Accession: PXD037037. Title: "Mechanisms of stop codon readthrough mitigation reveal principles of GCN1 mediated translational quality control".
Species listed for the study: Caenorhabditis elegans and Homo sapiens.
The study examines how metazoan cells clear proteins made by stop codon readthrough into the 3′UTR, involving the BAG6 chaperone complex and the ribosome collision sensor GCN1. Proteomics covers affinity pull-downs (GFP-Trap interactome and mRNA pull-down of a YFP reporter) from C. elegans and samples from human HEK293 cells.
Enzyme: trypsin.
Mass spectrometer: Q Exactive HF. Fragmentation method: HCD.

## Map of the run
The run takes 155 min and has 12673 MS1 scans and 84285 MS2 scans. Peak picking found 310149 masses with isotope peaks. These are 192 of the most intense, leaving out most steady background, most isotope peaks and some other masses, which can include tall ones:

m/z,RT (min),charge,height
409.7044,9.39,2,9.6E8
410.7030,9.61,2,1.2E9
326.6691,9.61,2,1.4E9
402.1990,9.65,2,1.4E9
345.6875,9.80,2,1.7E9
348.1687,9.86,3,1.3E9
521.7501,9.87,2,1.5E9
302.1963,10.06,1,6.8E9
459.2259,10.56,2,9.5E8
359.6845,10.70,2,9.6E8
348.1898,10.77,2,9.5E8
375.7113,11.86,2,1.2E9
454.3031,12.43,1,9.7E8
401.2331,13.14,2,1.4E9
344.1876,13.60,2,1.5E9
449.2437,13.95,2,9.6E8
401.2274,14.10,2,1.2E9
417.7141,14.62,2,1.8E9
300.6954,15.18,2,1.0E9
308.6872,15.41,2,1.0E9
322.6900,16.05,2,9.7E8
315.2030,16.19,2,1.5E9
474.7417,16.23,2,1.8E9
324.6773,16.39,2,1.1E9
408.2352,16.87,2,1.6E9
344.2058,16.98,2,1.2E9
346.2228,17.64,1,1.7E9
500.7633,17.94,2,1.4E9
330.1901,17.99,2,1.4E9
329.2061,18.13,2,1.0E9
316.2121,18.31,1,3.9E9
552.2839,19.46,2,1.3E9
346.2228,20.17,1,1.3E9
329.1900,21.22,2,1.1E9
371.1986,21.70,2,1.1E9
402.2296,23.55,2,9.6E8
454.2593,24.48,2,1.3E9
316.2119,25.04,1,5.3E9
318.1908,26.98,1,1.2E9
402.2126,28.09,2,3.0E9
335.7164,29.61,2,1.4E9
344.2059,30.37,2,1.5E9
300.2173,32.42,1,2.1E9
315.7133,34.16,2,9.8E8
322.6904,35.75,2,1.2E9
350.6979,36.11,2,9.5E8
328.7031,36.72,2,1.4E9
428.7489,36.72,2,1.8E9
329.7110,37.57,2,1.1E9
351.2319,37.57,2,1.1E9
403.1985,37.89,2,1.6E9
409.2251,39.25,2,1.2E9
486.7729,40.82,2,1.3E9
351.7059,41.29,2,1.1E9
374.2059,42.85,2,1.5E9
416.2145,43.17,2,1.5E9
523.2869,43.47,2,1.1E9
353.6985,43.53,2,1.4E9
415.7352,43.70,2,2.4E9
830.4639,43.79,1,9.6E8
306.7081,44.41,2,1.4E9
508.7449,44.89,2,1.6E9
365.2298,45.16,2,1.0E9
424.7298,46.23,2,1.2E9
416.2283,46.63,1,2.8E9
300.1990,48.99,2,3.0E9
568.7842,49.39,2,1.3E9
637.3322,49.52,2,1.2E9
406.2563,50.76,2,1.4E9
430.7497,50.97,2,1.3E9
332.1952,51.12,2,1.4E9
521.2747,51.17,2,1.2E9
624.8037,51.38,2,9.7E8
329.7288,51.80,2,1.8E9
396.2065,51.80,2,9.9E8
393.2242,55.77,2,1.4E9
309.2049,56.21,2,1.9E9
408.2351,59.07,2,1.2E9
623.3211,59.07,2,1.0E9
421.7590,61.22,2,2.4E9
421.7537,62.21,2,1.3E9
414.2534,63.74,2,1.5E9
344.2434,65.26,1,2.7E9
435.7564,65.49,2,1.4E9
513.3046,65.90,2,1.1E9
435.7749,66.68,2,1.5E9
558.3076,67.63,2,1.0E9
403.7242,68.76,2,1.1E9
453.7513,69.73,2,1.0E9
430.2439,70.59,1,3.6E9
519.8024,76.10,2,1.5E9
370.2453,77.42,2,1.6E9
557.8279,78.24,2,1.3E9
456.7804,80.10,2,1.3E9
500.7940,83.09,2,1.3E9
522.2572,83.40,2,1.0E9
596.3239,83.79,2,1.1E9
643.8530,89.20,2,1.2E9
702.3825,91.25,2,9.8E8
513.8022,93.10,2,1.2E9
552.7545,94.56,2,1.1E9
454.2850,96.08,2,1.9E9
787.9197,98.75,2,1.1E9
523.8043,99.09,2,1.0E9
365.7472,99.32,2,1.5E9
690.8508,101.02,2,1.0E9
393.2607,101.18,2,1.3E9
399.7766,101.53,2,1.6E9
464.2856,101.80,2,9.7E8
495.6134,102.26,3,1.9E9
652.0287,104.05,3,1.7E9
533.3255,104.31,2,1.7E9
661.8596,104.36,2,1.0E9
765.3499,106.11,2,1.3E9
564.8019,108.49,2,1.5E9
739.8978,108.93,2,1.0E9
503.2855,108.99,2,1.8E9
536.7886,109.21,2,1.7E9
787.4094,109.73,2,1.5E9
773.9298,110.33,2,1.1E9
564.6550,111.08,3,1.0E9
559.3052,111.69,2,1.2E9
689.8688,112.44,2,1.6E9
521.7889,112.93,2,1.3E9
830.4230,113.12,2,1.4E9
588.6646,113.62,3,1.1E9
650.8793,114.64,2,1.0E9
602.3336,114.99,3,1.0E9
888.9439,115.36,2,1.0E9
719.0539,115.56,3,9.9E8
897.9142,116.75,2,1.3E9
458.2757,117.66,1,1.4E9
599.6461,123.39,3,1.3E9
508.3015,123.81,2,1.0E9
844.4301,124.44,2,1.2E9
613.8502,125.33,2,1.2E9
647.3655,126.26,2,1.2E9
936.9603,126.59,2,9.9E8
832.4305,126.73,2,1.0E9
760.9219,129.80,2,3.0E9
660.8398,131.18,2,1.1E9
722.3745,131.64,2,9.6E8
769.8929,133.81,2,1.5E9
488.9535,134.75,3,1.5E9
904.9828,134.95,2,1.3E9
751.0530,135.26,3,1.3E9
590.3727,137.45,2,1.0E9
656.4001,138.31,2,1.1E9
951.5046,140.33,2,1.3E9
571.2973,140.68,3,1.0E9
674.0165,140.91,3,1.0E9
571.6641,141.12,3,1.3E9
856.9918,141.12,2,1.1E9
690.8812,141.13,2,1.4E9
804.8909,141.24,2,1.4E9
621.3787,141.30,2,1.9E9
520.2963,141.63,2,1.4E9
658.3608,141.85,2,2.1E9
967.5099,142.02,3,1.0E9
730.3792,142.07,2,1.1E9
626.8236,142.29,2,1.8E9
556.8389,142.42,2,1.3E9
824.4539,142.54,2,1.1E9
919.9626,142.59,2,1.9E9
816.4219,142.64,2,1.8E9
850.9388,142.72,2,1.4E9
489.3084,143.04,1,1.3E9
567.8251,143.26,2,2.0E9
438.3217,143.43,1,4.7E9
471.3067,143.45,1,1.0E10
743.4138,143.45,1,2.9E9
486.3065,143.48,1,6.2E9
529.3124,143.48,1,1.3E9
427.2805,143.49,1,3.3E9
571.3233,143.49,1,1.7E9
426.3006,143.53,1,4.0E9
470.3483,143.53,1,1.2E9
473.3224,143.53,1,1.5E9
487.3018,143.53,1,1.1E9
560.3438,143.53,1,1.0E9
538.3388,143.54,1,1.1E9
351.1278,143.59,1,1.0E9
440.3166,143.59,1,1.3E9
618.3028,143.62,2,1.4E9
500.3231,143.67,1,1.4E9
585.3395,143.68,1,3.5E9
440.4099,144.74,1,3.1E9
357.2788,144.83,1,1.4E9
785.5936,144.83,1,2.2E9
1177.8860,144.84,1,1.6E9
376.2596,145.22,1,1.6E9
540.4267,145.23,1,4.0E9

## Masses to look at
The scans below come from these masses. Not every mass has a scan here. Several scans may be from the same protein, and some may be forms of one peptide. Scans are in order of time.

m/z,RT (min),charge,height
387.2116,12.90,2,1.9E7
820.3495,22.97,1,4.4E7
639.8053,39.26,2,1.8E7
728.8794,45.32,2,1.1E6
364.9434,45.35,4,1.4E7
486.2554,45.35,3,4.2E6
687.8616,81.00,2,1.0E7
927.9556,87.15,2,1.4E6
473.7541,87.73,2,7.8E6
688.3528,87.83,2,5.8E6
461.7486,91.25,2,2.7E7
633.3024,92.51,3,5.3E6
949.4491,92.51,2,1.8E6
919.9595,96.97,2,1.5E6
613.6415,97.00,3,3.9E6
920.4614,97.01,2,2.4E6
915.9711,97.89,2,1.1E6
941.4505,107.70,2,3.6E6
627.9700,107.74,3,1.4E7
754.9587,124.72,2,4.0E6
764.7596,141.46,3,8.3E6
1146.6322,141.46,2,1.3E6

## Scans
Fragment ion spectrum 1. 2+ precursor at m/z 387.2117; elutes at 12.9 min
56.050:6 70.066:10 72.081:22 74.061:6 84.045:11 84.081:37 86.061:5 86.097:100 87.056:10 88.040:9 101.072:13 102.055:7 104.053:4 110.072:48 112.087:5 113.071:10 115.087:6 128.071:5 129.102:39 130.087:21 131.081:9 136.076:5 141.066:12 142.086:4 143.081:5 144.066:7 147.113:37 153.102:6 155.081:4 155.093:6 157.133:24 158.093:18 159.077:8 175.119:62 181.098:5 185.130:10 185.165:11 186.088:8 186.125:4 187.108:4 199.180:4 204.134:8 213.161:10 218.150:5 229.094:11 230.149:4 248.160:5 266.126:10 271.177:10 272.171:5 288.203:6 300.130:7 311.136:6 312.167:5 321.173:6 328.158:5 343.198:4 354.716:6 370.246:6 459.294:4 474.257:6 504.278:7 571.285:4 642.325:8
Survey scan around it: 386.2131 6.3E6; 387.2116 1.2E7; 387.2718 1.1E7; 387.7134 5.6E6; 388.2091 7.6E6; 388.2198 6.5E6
Top candidate: NAEQALK
Match probability: 0.80
Source protein: Hydroxyacid-oxoacid transhydrogenase, mitochondrial (hphd-1, Q9U2M4), if the peptide is right
Annotation: {"84.045": "immonium E-18", "84.081": "immonium K-17", "86.097": "immonium L/I", "87.056": "a1", "101.072": "immonium Q", "102.055": "immonium E", "129.102": "y1-18", "130.087": "y1-17", "147.113": "y1", "158.093": "a2", "186.088": "b2", "230.149": "y4^2", "459.294": "y4"}

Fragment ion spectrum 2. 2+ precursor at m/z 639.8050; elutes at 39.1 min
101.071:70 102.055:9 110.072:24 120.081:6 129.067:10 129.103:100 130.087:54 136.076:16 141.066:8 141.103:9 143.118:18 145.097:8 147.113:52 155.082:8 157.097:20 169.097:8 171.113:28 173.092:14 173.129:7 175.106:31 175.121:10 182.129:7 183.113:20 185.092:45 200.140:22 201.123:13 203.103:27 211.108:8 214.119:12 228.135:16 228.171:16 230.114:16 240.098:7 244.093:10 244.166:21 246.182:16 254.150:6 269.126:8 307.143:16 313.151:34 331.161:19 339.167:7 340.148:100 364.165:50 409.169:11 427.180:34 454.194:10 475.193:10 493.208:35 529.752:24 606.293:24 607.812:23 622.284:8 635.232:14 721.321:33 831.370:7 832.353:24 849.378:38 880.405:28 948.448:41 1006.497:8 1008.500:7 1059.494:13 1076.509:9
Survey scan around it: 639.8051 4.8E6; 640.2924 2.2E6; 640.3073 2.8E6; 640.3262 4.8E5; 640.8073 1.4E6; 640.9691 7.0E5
Top candidate: TTQVQDIEGC[+57.0215]K
Match probability: 0.99
Source protein: Peptidase M16 N-terminal domain-containing protein (ucr-2.3, Q9TZ33)
Annotation: {"101.071": "immonium Q", "102.055": "immonium E", "129.103": "y1-18", "130.087": "y1-17", "147.113": "y1", "175.106": "a2", "185.092": "b2-18", "200.140": "internal QV-28", "203.103": "b2", "228.135": "internal QV", "230.114": "internal TQ", "244.093": "internal QD", "307.143": "y2", "313.151": "b3-18", "331.161": "b3", "364.165": "y3", "475.193": "y4-18", "493.208": "y4", "529.752": "y9-18^2", "606.293": "y5", "721.321": "y6", "831.370": "y7-18", "832.353": "y7-17", "849.378": "y7", "948.448": "y8", "1076.509": "y9"}

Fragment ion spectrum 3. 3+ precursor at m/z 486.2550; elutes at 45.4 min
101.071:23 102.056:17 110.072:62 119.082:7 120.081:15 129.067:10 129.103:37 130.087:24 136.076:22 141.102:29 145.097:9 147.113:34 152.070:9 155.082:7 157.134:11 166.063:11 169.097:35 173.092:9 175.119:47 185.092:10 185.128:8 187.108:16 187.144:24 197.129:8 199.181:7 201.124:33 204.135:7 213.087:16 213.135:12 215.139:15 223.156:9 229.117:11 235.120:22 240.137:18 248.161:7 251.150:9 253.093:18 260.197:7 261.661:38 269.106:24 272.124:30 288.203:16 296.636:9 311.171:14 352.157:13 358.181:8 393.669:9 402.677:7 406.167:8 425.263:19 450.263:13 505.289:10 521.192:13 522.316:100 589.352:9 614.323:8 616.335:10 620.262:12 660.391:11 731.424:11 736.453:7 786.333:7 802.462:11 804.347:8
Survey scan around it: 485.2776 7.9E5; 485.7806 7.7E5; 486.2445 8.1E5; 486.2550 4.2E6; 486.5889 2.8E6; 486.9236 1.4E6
Top candidate: MHHDVTTIPHLR
Match probability: 0.99
Source protein: Alternative N-terminal open reading frame of ZYX-1 (azyx-1, A0A9J5HVW4)
Annotation: {"110.072": "immonium H", "175.119": "y1", "213.135": "y3^2", "261.661": "y4^2", "269.106": "b2", "288.203": "y2", "352.157": "b6-18^2", "402.677": "b7-18^2", "406.167": "b3", "425.263": "y3", "505.289": "y4-17", "521.192": "b4", "522.316": "y4", "620.262": "b5", "736.453": "y6", "804.347": "b7-18"}

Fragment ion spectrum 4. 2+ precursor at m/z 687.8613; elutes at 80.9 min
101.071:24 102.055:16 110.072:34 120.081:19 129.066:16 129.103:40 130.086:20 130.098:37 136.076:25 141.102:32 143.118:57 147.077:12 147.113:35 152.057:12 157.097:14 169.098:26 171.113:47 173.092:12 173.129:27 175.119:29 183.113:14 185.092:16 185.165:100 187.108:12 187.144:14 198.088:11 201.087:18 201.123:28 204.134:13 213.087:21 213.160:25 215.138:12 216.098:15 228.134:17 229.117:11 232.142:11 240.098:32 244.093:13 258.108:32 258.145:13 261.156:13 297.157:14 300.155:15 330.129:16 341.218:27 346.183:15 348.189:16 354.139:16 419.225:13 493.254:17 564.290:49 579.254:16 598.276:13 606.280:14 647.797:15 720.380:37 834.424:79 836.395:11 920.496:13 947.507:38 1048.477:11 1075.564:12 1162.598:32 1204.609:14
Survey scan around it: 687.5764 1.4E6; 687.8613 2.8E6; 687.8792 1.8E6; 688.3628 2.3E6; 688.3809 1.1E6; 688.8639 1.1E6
Top candidate: AVEQLNGVAFNGR
Match probability: 0.99
Source protein: RRM domain-containing protein (CELE_R06C1.4, O62337)
Annotation: {"101.071": "immonium Q", "102.055": "immonium E", "120.081": "immonium F", "143.118": "a2", "171.113": "b2", "175.119": "y1", "228.134": "internal GVA", "232.142": "y2", "300.155": "b3", "346.183": "y3", "493.254": "y4", "564.290": "y5", "720.380": "y7", "834.424": "y8", "947.507": "y9", "1075.564": "y10", "1204.609": "y11"}

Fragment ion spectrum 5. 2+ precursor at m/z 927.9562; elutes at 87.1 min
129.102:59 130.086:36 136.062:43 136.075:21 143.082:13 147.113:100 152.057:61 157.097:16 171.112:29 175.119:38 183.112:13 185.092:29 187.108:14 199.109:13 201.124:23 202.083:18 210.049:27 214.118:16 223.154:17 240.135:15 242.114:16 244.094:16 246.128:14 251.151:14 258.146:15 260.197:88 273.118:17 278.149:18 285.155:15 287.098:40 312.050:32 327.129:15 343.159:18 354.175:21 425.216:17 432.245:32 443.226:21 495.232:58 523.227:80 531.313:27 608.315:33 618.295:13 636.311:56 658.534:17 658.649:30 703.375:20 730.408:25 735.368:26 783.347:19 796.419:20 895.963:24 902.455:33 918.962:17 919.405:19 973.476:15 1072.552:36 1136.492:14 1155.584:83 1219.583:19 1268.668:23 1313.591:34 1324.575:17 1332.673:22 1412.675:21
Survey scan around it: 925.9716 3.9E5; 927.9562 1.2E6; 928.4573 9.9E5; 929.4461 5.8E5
Top candidate: GNDVHIM[+15.9949]VAGDGAAVGDLK
Match probability: 0.99
Source protein: Peptidase M16 N-terminal domain-containing protein (ucr-2.3, Q9TZ33)
Annotation: {"129.102": "y1-18", "130.086": "y1-17", "147.113": "y1", "244.094": "internal AGD", "260.197": "y2", "287.098": "b3", "343.159": "internal VAGD", "432.245": "y4", "443.226": "y10-17^2", "495.232": "a5", "523.227": "b5", "531.313": "y5", "608.315": "a6", "618.295": "b6-18", "636.311": "b6", "703.375": "y15-64^2", "730.408": "y8", "735.368": "y15^2", "783.347": "b7", "902.455": "y10", "918.962": "parent-18^2", "973.476": "y11", "1072.552": "y12", "1219.583": "y13", "1324.575": "b14", "1332.673": "y14"}

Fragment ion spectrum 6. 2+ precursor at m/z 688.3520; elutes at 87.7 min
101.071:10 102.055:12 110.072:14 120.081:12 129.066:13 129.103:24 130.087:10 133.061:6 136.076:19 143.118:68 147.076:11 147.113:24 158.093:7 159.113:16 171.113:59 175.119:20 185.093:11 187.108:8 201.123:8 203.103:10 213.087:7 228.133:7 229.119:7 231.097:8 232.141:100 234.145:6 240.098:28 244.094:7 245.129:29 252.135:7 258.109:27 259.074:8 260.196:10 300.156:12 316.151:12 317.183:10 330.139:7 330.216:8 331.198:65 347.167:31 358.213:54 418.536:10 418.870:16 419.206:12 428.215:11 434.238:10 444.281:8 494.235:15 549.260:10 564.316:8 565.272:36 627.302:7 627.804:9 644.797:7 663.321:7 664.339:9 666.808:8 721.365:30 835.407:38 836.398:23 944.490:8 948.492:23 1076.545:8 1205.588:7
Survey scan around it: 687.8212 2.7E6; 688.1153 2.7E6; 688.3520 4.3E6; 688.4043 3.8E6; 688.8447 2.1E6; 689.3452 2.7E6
Against scan 4, the neutral mass is about 0.98 Da heavier. The peaks in common include that scan's b2, b3, y1 and y2. Moved by the same mass: that scan's y3 to 347.167, y4 to 494.235, y5 to 565.272, y7 to 721.365, y8 to 835.407.
Top candidate: AVEQLNGVAFN[+0.9840]GR
Match probability: 0.99
Source protein: RRM domain-containing protein (CELE_R06C1.4, O62337)
Annotation: {"101.071": "immonium Q", "102.055": "immonium E", "120.081": "immonium F", "143.118": "a2", "158.093": "y1-17", "171.113": "b2", "175.119": "y1", "201.123": "internal VE-28", "228.133": "internal LN", "229.119": "internal VE", "232.141": "y2", "240.098": "internal EQ-18", "258.109": "internal EQ", "300.156": "b3", "330.139": "y3-17", "347.167": "y3", "428.215": "b4", "494.235": "y4", "565.272": "y5", "664.339": "y6", "721.365": "y7", "835.407": "y8", "948.492": "y9", "1076.545": "y10", "1205.588": "y11"}

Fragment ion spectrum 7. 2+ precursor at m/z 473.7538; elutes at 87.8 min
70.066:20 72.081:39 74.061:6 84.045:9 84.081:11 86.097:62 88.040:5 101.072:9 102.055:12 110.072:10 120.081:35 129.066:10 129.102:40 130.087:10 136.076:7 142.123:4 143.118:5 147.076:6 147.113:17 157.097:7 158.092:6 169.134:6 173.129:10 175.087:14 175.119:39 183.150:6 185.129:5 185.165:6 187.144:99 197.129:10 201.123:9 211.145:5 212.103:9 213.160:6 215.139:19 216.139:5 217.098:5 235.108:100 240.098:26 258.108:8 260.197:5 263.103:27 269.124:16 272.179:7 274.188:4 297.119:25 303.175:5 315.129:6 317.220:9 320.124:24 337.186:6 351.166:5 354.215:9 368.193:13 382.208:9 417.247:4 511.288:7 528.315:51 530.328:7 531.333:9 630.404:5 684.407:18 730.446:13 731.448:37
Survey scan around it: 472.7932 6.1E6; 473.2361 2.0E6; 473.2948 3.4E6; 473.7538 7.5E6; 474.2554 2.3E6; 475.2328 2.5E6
Top candidate: DFGVPNGLK
Match probability: 0.99
Source protein: Hydroxyacid-oxoacid transhydrogenase, mitochondrial (hphd-1, Q9U2M4)
Annotation: {"70.066": "immonium P", "72.081": "immonium V", "84.081": "immonium K-17", "86.097": "immonium L/I", "88.040": "a1", "120.081": "immonium F", "129.102": "y1-18", "130.087": "y1-17", "147.113": "y1", "157.097": "internal GV", "169.134": "internal VP-28", "197.129": "internal VP", "212.103": "internal PN", "235.108": "a2", "260.197": "y2", "263.103": "b2", "269.124": "internal PNG", "317.220": "y3", "320.124": "b3", "368.193": "internal GVPN", "382.208": "internal PNGL", "511.288": "y5-17", "528.315": "y5", "684.407": "y7"}

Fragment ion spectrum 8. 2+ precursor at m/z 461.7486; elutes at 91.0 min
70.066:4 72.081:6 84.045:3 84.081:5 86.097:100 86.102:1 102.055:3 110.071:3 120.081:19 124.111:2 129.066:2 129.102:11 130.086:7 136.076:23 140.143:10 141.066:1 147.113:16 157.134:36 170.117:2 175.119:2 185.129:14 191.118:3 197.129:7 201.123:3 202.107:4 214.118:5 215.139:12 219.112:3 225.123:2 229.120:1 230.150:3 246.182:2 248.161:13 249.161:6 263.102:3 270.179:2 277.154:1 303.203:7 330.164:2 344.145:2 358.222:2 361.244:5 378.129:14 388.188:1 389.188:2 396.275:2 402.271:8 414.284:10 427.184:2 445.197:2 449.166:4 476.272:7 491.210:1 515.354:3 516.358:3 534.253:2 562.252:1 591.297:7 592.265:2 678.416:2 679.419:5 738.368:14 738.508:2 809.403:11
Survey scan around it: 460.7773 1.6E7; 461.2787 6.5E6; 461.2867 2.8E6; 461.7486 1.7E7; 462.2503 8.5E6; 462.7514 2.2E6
Top candidate: LAFDDLTK
Match probability: 0.99
Source protein: Transmembrane protein 70 homolog, mitochondrial (CELE_F32D8.5, Q9U3H0)
Annotation: {"84.081": "immonium K-17", "86.097": "immonium L/I", "120.081": "immonium F", "129.102": "y1-18", "130.086": "y1-17", "147.113": "y1", "157.134": "a2", "185.129": "b2", "191.118": "internal AF-28", "197.129": "internal LT-18", "201.123": "internal DL-28", "215.139": "internal LT", "219.112": "internal AF", "229.120": "internal DL", "230.150": "y2-18", "248.161": "y2", "263.102": "internal FD", "330.164": "internal DLT", "344.145": "internal DDL", "361.244": "y3", "378.129": "internal FDD", "445.197": "internal DDLT", "449.166": "internal AFDD", "476.272": "y4", "534.253": "a5", "562.252": "b5", "591.297": "y5", "738.368": "y6", "809.403": "y7"}

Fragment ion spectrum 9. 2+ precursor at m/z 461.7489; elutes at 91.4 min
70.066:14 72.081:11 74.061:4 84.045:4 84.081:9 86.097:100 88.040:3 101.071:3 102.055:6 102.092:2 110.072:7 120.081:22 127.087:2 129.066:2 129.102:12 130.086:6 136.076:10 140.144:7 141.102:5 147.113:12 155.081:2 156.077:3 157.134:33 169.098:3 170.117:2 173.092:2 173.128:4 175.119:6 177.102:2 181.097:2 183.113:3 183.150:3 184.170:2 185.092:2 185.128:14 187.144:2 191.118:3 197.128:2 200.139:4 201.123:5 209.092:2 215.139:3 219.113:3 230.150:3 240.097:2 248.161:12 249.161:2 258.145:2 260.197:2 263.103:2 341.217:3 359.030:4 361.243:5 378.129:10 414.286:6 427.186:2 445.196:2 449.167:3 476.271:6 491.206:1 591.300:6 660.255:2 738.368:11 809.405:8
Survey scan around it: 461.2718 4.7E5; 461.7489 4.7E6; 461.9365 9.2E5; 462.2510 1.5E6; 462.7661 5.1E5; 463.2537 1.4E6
The same precursor as scan 8 and at about the same time. Recurring here: scan 8's b2, y1, y2, y3, y4, y5, y6 and y7.
Top candidate: LAFDDLTK
Match probability: 0.99
Source protein: Transmembrane protein 70 homolog, mitochondrial (CELE_F32D8.5, Q9U3H0)
Annotation: {"74.061": "immonium T", "84.081": "immonium K-17", "86.097": "immonium L/I", "88.040": "immonium D", "120.081": "immonium F", "129.102": "y1-18", "130.086": "y1-17", "147.113": "y1", "157.134": "a2", "185.128": "b2", "187.144": "internal LT-28", "191.118": "internal AF-28", "197.128": "internal LT-18", "215.139": "internal LT", "219.113": "internal AF", "230.150": "y2-18", "248.161": "y2", "263.103": "internal FD", "361.243": "y3", "378.129": "internal FDD", "445.196": "internal DDLT", "449.167": "internal AFDD", "476.271": "y4", "591.300": "y5", "738.368": "y6", "809.405": "y7"}

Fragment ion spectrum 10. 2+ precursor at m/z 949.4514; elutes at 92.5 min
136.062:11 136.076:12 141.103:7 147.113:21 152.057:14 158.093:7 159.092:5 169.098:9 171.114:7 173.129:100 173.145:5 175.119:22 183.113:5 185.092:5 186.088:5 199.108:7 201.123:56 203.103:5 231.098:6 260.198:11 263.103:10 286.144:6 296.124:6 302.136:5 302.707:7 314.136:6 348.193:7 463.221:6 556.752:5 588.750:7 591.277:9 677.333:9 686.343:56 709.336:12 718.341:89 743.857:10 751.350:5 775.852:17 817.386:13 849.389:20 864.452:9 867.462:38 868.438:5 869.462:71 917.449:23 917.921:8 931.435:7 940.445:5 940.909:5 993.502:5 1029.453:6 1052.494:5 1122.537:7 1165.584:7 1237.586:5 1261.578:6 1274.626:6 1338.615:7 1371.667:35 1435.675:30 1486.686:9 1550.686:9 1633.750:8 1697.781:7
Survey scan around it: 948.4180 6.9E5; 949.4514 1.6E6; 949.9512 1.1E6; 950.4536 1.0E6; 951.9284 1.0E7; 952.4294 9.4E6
Top candidate: SIFDPTDEEARTEM[+15.9949]LK
Match probability: 0.99
Source protein: Hydroxyacid-oxoacid transhydrogenase, mitochondrial (hphd-1, Q9U2M4)
Annotation: {"147.113": "y1", "171.114": "internal PT-28", "173.129": "a2", "183.113": "b2-18", "199.108": "internal PT", "201.123": "b2", "203.103": "internal TE-28", "231.098": "internal TE", "260.198": "y2", "263.103": "internal FD", "296.124": "internal DPT-18", "314.136": "internal DPT", "348.193": "b3", "463.221": "b4", "686.343": "y12-64^2", "709.336": "y12-18^2", "718.341": "y12^2", "743.857": "y13-64^2", "775.852": "y13^2", "817.386": "y14-64^2", "849.389": "y14^2", "864.452": "y7", "917.449": "parent-64^2", "940.445": "parent-18^2", "993.502": "y8", "1122.537": "y9", "1237.586": "y10", "1261.578": "b11", "1274.626": "y11-64", "1338.615": "y11", "1435.675": "y12", "1550.686": "y13", "1697.781": "y14"}

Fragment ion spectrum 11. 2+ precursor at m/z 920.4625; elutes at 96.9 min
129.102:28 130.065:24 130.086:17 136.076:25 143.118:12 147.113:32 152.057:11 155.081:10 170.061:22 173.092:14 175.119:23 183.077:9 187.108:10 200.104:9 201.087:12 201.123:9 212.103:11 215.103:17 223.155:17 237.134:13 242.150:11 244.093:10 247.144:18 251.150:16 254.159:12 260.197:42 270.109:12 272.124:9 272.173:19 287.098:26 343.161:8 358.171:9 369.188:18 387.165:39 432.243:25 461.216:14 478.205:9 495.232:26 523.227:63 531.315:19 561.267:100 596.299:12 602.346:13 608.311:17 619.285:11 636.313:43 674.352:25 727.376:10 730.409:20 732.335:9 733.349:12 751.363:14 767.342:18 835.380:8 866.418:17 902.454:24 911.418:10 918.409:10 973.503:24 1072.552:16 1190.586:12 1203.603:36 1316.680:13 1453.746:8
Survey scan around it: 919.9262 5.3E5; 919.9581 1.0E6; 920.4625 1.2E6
Top candidate: GNDVHIMVAGDGAAVGDLK as its M+1 isotope
Match probability: 0.99
Source protein: Peptidase M16 N-terminal domain-containing protein (ucr-2.3, Q9TZ33)
Annotation: {"129.102": "y1-18", "130.086": "y1-17", "147.113": "y1", "200.104": "internal GAA", "242.150": "internal AAV", "244.093": "internal AGD", "260.197": "y2", "272.124": "internal VGD", "287.098": "b3", "343.161": "internal VAGD", "432.243": "y4", "495.232": "a5", "523.227": "b5", "531.315": "y5", "602.346": "y6", "608.311": "a6", "619.285": "b13^2", "636.313": "b6", "727.376": "y15^2", "730.409": "y8", "767.342": "b7", "866.418": "b8", "902.454": "y10", "973.503": "y11", "1072.552": "y12", "1203.603": "y13", "1316.680": "y14", "1453.746": "y15"}

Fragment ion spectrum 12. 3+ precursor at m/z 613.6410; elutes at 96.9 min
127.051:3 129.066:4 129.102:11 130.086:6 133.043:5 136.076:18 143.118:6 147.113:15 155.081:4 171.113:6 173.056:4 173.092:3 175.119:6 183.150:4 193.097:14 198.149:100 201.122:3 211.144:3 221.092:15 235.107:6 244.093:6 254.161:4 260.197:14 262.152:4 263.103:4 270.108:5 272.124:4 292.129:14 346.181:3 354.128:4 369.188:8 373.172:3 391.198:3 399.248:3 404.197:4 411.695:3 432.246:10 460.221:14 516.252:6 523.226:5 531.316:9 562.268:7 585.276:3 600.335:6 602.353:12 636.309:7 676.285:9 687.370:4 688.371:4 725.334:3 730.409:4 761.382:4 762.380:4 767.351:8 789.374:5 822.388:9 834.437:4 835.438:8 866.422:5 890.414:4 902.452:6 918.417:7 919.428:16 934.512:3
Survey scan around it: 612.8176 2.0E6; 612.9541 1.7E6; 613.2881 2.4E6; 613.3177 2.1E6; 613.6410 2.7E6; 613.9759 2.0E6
Compared with scan 5, this peptide measures about 16.00 Da lighter. Shared peaks include scan 5's b5, b6, y1, y2, y4, y5, y8 and y10. Moved by the same mass: that scan's b7 to 767.351.
Top candidate: GNDVHIMVAGDGAAVGDLK
Match probability: 0.99
Source protein: Peptidase M16 N-terminal domain-containing protein (ucr-2.3, Q9TZ33)
Annotation: {"129.102": "y1-18", "130.086": "y1-17", "147.113": "y1", "244.093": "internal AGD", "260.197": "y2", "272.124": "internal VGD", "432.246": "y4", "523.226": "b5", "531.316": "y5", "602.353": "y6", "636.309": "b6", "730.409": "y8", "767.351": "b7", "866.422": "b8", "902.452": "y10"}

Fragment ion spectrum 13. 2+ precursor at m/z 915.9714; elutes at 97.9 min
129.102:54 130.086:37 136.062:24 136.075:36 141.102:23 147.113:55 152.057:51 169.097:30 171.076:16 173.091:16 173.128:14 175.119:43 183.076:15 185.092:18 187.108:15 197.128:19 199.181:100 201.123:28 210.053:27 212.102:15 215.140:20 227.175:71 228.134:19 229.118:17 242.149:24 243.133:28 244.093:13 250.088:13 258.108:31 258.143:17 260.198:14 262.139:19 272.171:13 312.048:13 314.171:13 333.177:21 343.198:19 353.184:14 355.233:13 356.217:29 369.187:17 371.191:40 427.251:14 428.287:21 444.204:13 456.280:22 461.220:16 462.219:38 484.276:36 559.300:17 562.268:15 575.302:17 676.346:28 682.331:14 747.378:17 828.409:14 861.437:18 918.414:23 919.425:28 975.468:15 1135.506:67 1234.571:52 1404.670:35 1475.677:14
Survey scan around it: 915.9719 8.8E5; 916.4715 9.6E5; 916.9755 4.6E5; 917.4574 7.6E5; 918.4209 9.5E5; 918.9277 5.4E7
Top candidate: IIEAGLVC[+57.0215]NNATIEADK
Match probability: 0.99
Source protein: Calcium-transporting ATPase (pmr-1, G5EDU1)
Annotation: {"129.102": "y1-18", "130.086": "y1-17", "147.113": "y1", "173.091": "internal AT", "197.128": "internal TI-18", "199.181": "a2", "215.140": "internal TI", "227.175": "b2", "242.149": "internal AGL", "243.133": "internal IE", "258.108": "internal EAG", "262.139": "y2", "314.171": "internal IEA", "333.177": "y3", "356.217": "b3", "371.191": "internal IEAG", "427.251": "b4", "444.204": "y4-18", "456.280": "a5", "462.219": "y4", "484.276": "b5", "575.302": "y5", "676.346": "y6", "747.378": "y7", "861.437": "y8", "975.468": "y9", "1135.506": "y10", "1234.571": "y11", "1404.670": "y13"}

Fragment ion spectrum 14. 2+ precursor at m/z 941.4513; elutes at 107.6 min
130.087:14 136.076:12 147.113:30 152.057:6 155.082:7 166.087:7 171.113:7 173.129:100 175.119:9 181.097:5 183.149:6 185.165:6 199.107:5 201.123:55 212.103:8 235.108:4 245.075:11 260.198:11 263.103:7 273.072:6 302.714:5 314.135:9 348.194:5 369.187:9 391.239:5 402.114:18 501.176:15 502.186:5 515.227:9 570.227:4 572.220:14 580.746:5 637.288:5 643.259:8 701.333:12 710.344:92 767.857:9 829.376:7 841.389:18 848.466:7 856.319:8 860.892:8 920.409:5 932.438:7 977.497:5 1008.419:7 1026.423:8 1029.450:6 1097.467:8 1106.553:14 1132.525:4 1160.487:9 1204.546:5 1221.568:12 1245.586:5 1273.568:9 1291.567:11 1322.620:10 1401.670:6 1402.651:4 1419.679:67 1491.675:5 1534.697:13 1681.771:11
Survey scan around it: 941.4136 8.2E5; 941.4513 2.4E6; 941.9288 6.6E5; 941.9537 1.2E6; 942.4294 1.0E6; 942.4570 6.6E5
Compared with scan 10, the neutral mass is about 16.00 Da lighter. Recurring here: that scan's b2, b3, y1 and y2. Shifted by that mass: that scan's y7 to 848.466, y8 to 977.497, y9 to 1106.553, y10 to 1221.568, y11 to 1322.620.
Top candidate: SIFDPTDEEARTEMLK
Match probability: 0.99
Source protein: Hydroxyacid-oxoacid transhydrogenase, mitochondrial (hphd-1, Q9U2M4)
Annotation: {"130.087": "y1-17", "147.113": "y1", "171.113": "internal PT-28", "173.129": "a2", "181.097": "internal PT-18", "199.107": "internal PT", "201.123": "b2", "235.108": "internal FD-28", "245.075": "internal DE", "260.198": "y2", "263.103": "internal FD", "314.135": "internal DPT", "348.194": "b3", "391.239": "y3", "572.220": "internal PTDEE", "643.259": "internal PTDEEA", "701.333": "y12-18^2", "710.344": "y12^2", "767.857": "y13^2", "841.389": "y14^2", "848.466": "y7", "932.438": "parent-18^2", "977.497": "y8", "1106.553": "y9", "1204.546": "y10-17", "1221.568": "y10", "1322.620": "y11", "1401.670": "y12-18", "1402.651": "y12-17", "1419.679": "y12", "1491.675": "b13", "1534.697": "y13", "1681.771": "y14"}

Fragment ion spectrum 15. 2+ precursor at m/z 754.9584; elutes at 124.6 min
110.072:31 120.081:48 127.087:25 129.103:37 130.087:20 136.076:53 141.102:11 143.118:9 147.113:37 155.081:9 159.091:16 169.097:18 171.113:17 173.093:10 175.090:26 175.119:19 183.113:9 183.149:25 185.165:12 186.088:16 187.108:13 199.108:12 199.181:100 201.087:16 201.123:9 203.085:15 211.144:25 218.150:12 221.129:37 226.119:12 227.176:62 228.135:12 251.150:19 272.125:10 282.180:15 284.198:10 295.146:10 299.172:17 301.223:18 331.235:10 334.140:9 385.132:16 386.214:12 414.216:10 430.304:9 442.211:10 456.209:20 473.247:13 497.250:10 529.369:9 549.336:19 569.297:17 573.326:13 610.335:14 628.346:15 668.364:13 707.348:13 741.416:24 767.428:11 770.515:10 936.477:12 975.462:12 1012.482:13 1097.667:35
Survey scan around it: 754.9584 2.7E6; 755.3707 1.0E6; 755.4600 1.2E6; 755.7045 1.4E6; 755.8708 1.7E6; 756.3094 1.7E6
Top candidate: LIGQPTEGAIVVLAK
Match probability: 0.99
Source protein: Calcium-transporting ATPase (pmr-1, G5EDU1)
Annotation: {"129.103": "y1-18", "130.087": "y1-17", "147.113": "y1", "199.181": "a2", "201.123": "y2-17", "218.150": "y2", "227.176": "b2", "284.198": "b3", "299.172": "internal IGQ", "331.235": "y3", "430.304": "y4", "456.209": "internal QPTE", "529.369": "y5", "549.336": "y11^2", "569.297": "internal PTEGAI", "770.515": "y8", "1097.667": "y11"}

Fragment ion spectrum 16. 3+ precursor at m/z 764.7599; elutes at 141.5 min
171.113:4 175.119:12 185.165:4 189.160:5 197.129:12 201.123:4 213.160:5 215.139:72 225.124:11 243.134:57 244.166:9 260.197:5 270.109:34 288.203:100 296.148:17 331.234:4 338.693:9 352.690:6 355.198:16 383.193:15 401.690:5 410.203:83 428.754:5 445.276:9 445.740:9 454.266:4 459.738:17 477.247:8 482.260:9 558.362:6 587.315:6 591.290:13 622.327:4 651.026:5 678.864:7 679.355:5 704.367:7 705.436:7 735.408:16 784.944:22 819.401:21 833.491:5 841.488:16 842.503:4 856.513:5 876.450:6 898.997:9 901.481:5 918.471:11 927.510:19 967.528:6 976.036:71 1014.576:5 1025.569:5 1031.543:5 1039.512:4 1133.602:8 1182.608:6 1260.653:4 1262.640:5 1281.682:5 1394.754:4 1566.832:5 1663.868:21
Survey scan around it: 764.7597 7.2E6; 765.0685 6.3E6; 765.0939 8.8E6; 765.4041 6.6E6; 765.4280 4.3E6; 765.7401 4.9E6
Top candidate: ELVPGDIVLLNTGDRIPSDLR
Match probability: 0.99
Source protein: Calcium-transporting ATPase (pmr-1, G5EDU1)
Annotation: {"175.119": "y1", "185.165": "internal LV-28", "197.129": "internal VP", "213.160": "internal LV", "215.139": "a2", "225.124": "b2-18", "243.134": "b2", "270.109": "internal PGD", "288.203": "y2", "383.193": "internal PGDI", "428.754": "y7^2", "482.260": "internal PGDIV", "587.315": "y5", "622.327": "y11^2", "651.026": "y18^3", "678.864": "y12^2", "735.408": "y13^2", "784.944": "y14^2", "841.488": "y15^2", "898.997": "y16^2", "927.510": "y17^2", "967.528": "y18-17^2", "976.036": "y18^2", "1025.569": "y19^2"}

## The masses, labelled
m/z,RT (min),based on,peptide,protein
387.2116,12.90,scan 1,NAEQALK (uncertain),"hphd-1, if the peptide is right"
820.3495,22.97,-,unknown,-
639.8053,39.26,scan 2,TTQVQDIEGC[+57.0215]K,ucr-2.3
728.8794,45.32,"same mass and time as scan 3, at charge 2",MHHDVTTIPHLR,azyx-1
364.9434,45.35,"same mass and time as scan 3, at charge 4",MHHDVTTIPHLR,azyx-1
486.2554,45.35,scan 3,MHHDVTTIPHLR,azyx-1
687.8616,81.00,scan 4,AVEQLNGVAFNGR,RRM domain-containing protein (O62337)
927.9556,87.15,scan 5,GNDVHIM[+15.9949]VAGDGAAVGDLK,ucr-2.3
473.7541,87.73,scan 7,DFGVPNGLK,hphd-1
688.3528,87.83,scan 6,AVEQLNGVAFN[+0.9840]GR,RRM domain-containing protein (O62337)
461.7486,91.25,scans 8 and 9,LAFDDLTK,"Transmembrane protein 70 homolog, mitochondrial (Q9U3H0)"
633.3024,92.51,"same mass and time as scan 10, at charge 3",SIFDPTDEEARTEM[+15.9949]LK,hphd-1
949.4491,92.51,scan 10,SIFDPTDEEARTEM[+15.9949]LK,hphd-1
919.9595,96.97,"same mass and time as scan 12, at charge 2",GNDVHIMVAGDGAAVGDLK,ucr-2.3
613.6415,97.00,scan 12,GNDVHIMVAGDGAAVGDLK,ucr-2.3
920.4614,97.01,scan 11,GNDVHIMVAGDGAAVGDLK as its M+1 isotope,ucr-2.3
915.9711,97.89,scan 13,IIEAGLVC[+57.0215]NNATIEADK,pmr-1
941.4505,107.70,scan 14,SIFDPTDEEARTEMLK,hphd-1
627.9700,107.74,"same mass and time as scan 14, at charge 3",SIFDPTDEEARTEMLK,hphd-1
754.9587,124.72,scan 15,LIGQPTEGAIVVLAK,pmr-1
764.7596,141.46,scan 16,ELVPGDIVLLNTGDRIPSDLR,pmr-1
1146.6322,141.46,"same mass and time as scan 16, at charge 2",ELVPGDIVLLNTGDRIPSDLR,pmr-1

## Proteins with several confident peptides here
- Scans 2, 5, 11 and 12: 2 peptides of Peptidase M16 N-terminal domain-containing protein (ucr-2.3, Q9TZ33). These scans cover residues 246-264 and 342-352 of its 427 residues.
- Scans 7, 10 and 14: 2 peptides of Hydroxyacid-oxoacid transhydrogenase, mitochondrial (hphd-1, Q9U2M4). These scans cover residues 294-309 and 411-419 of its 465 residues. Scan 1 may belong here too.
- Scans 13, 15 and 16: 3 peptides of Calcium-transporting ATPase (pmr-1, G5EDU1). These scans cover residues 215-235 and 468-499 of its 978 residues.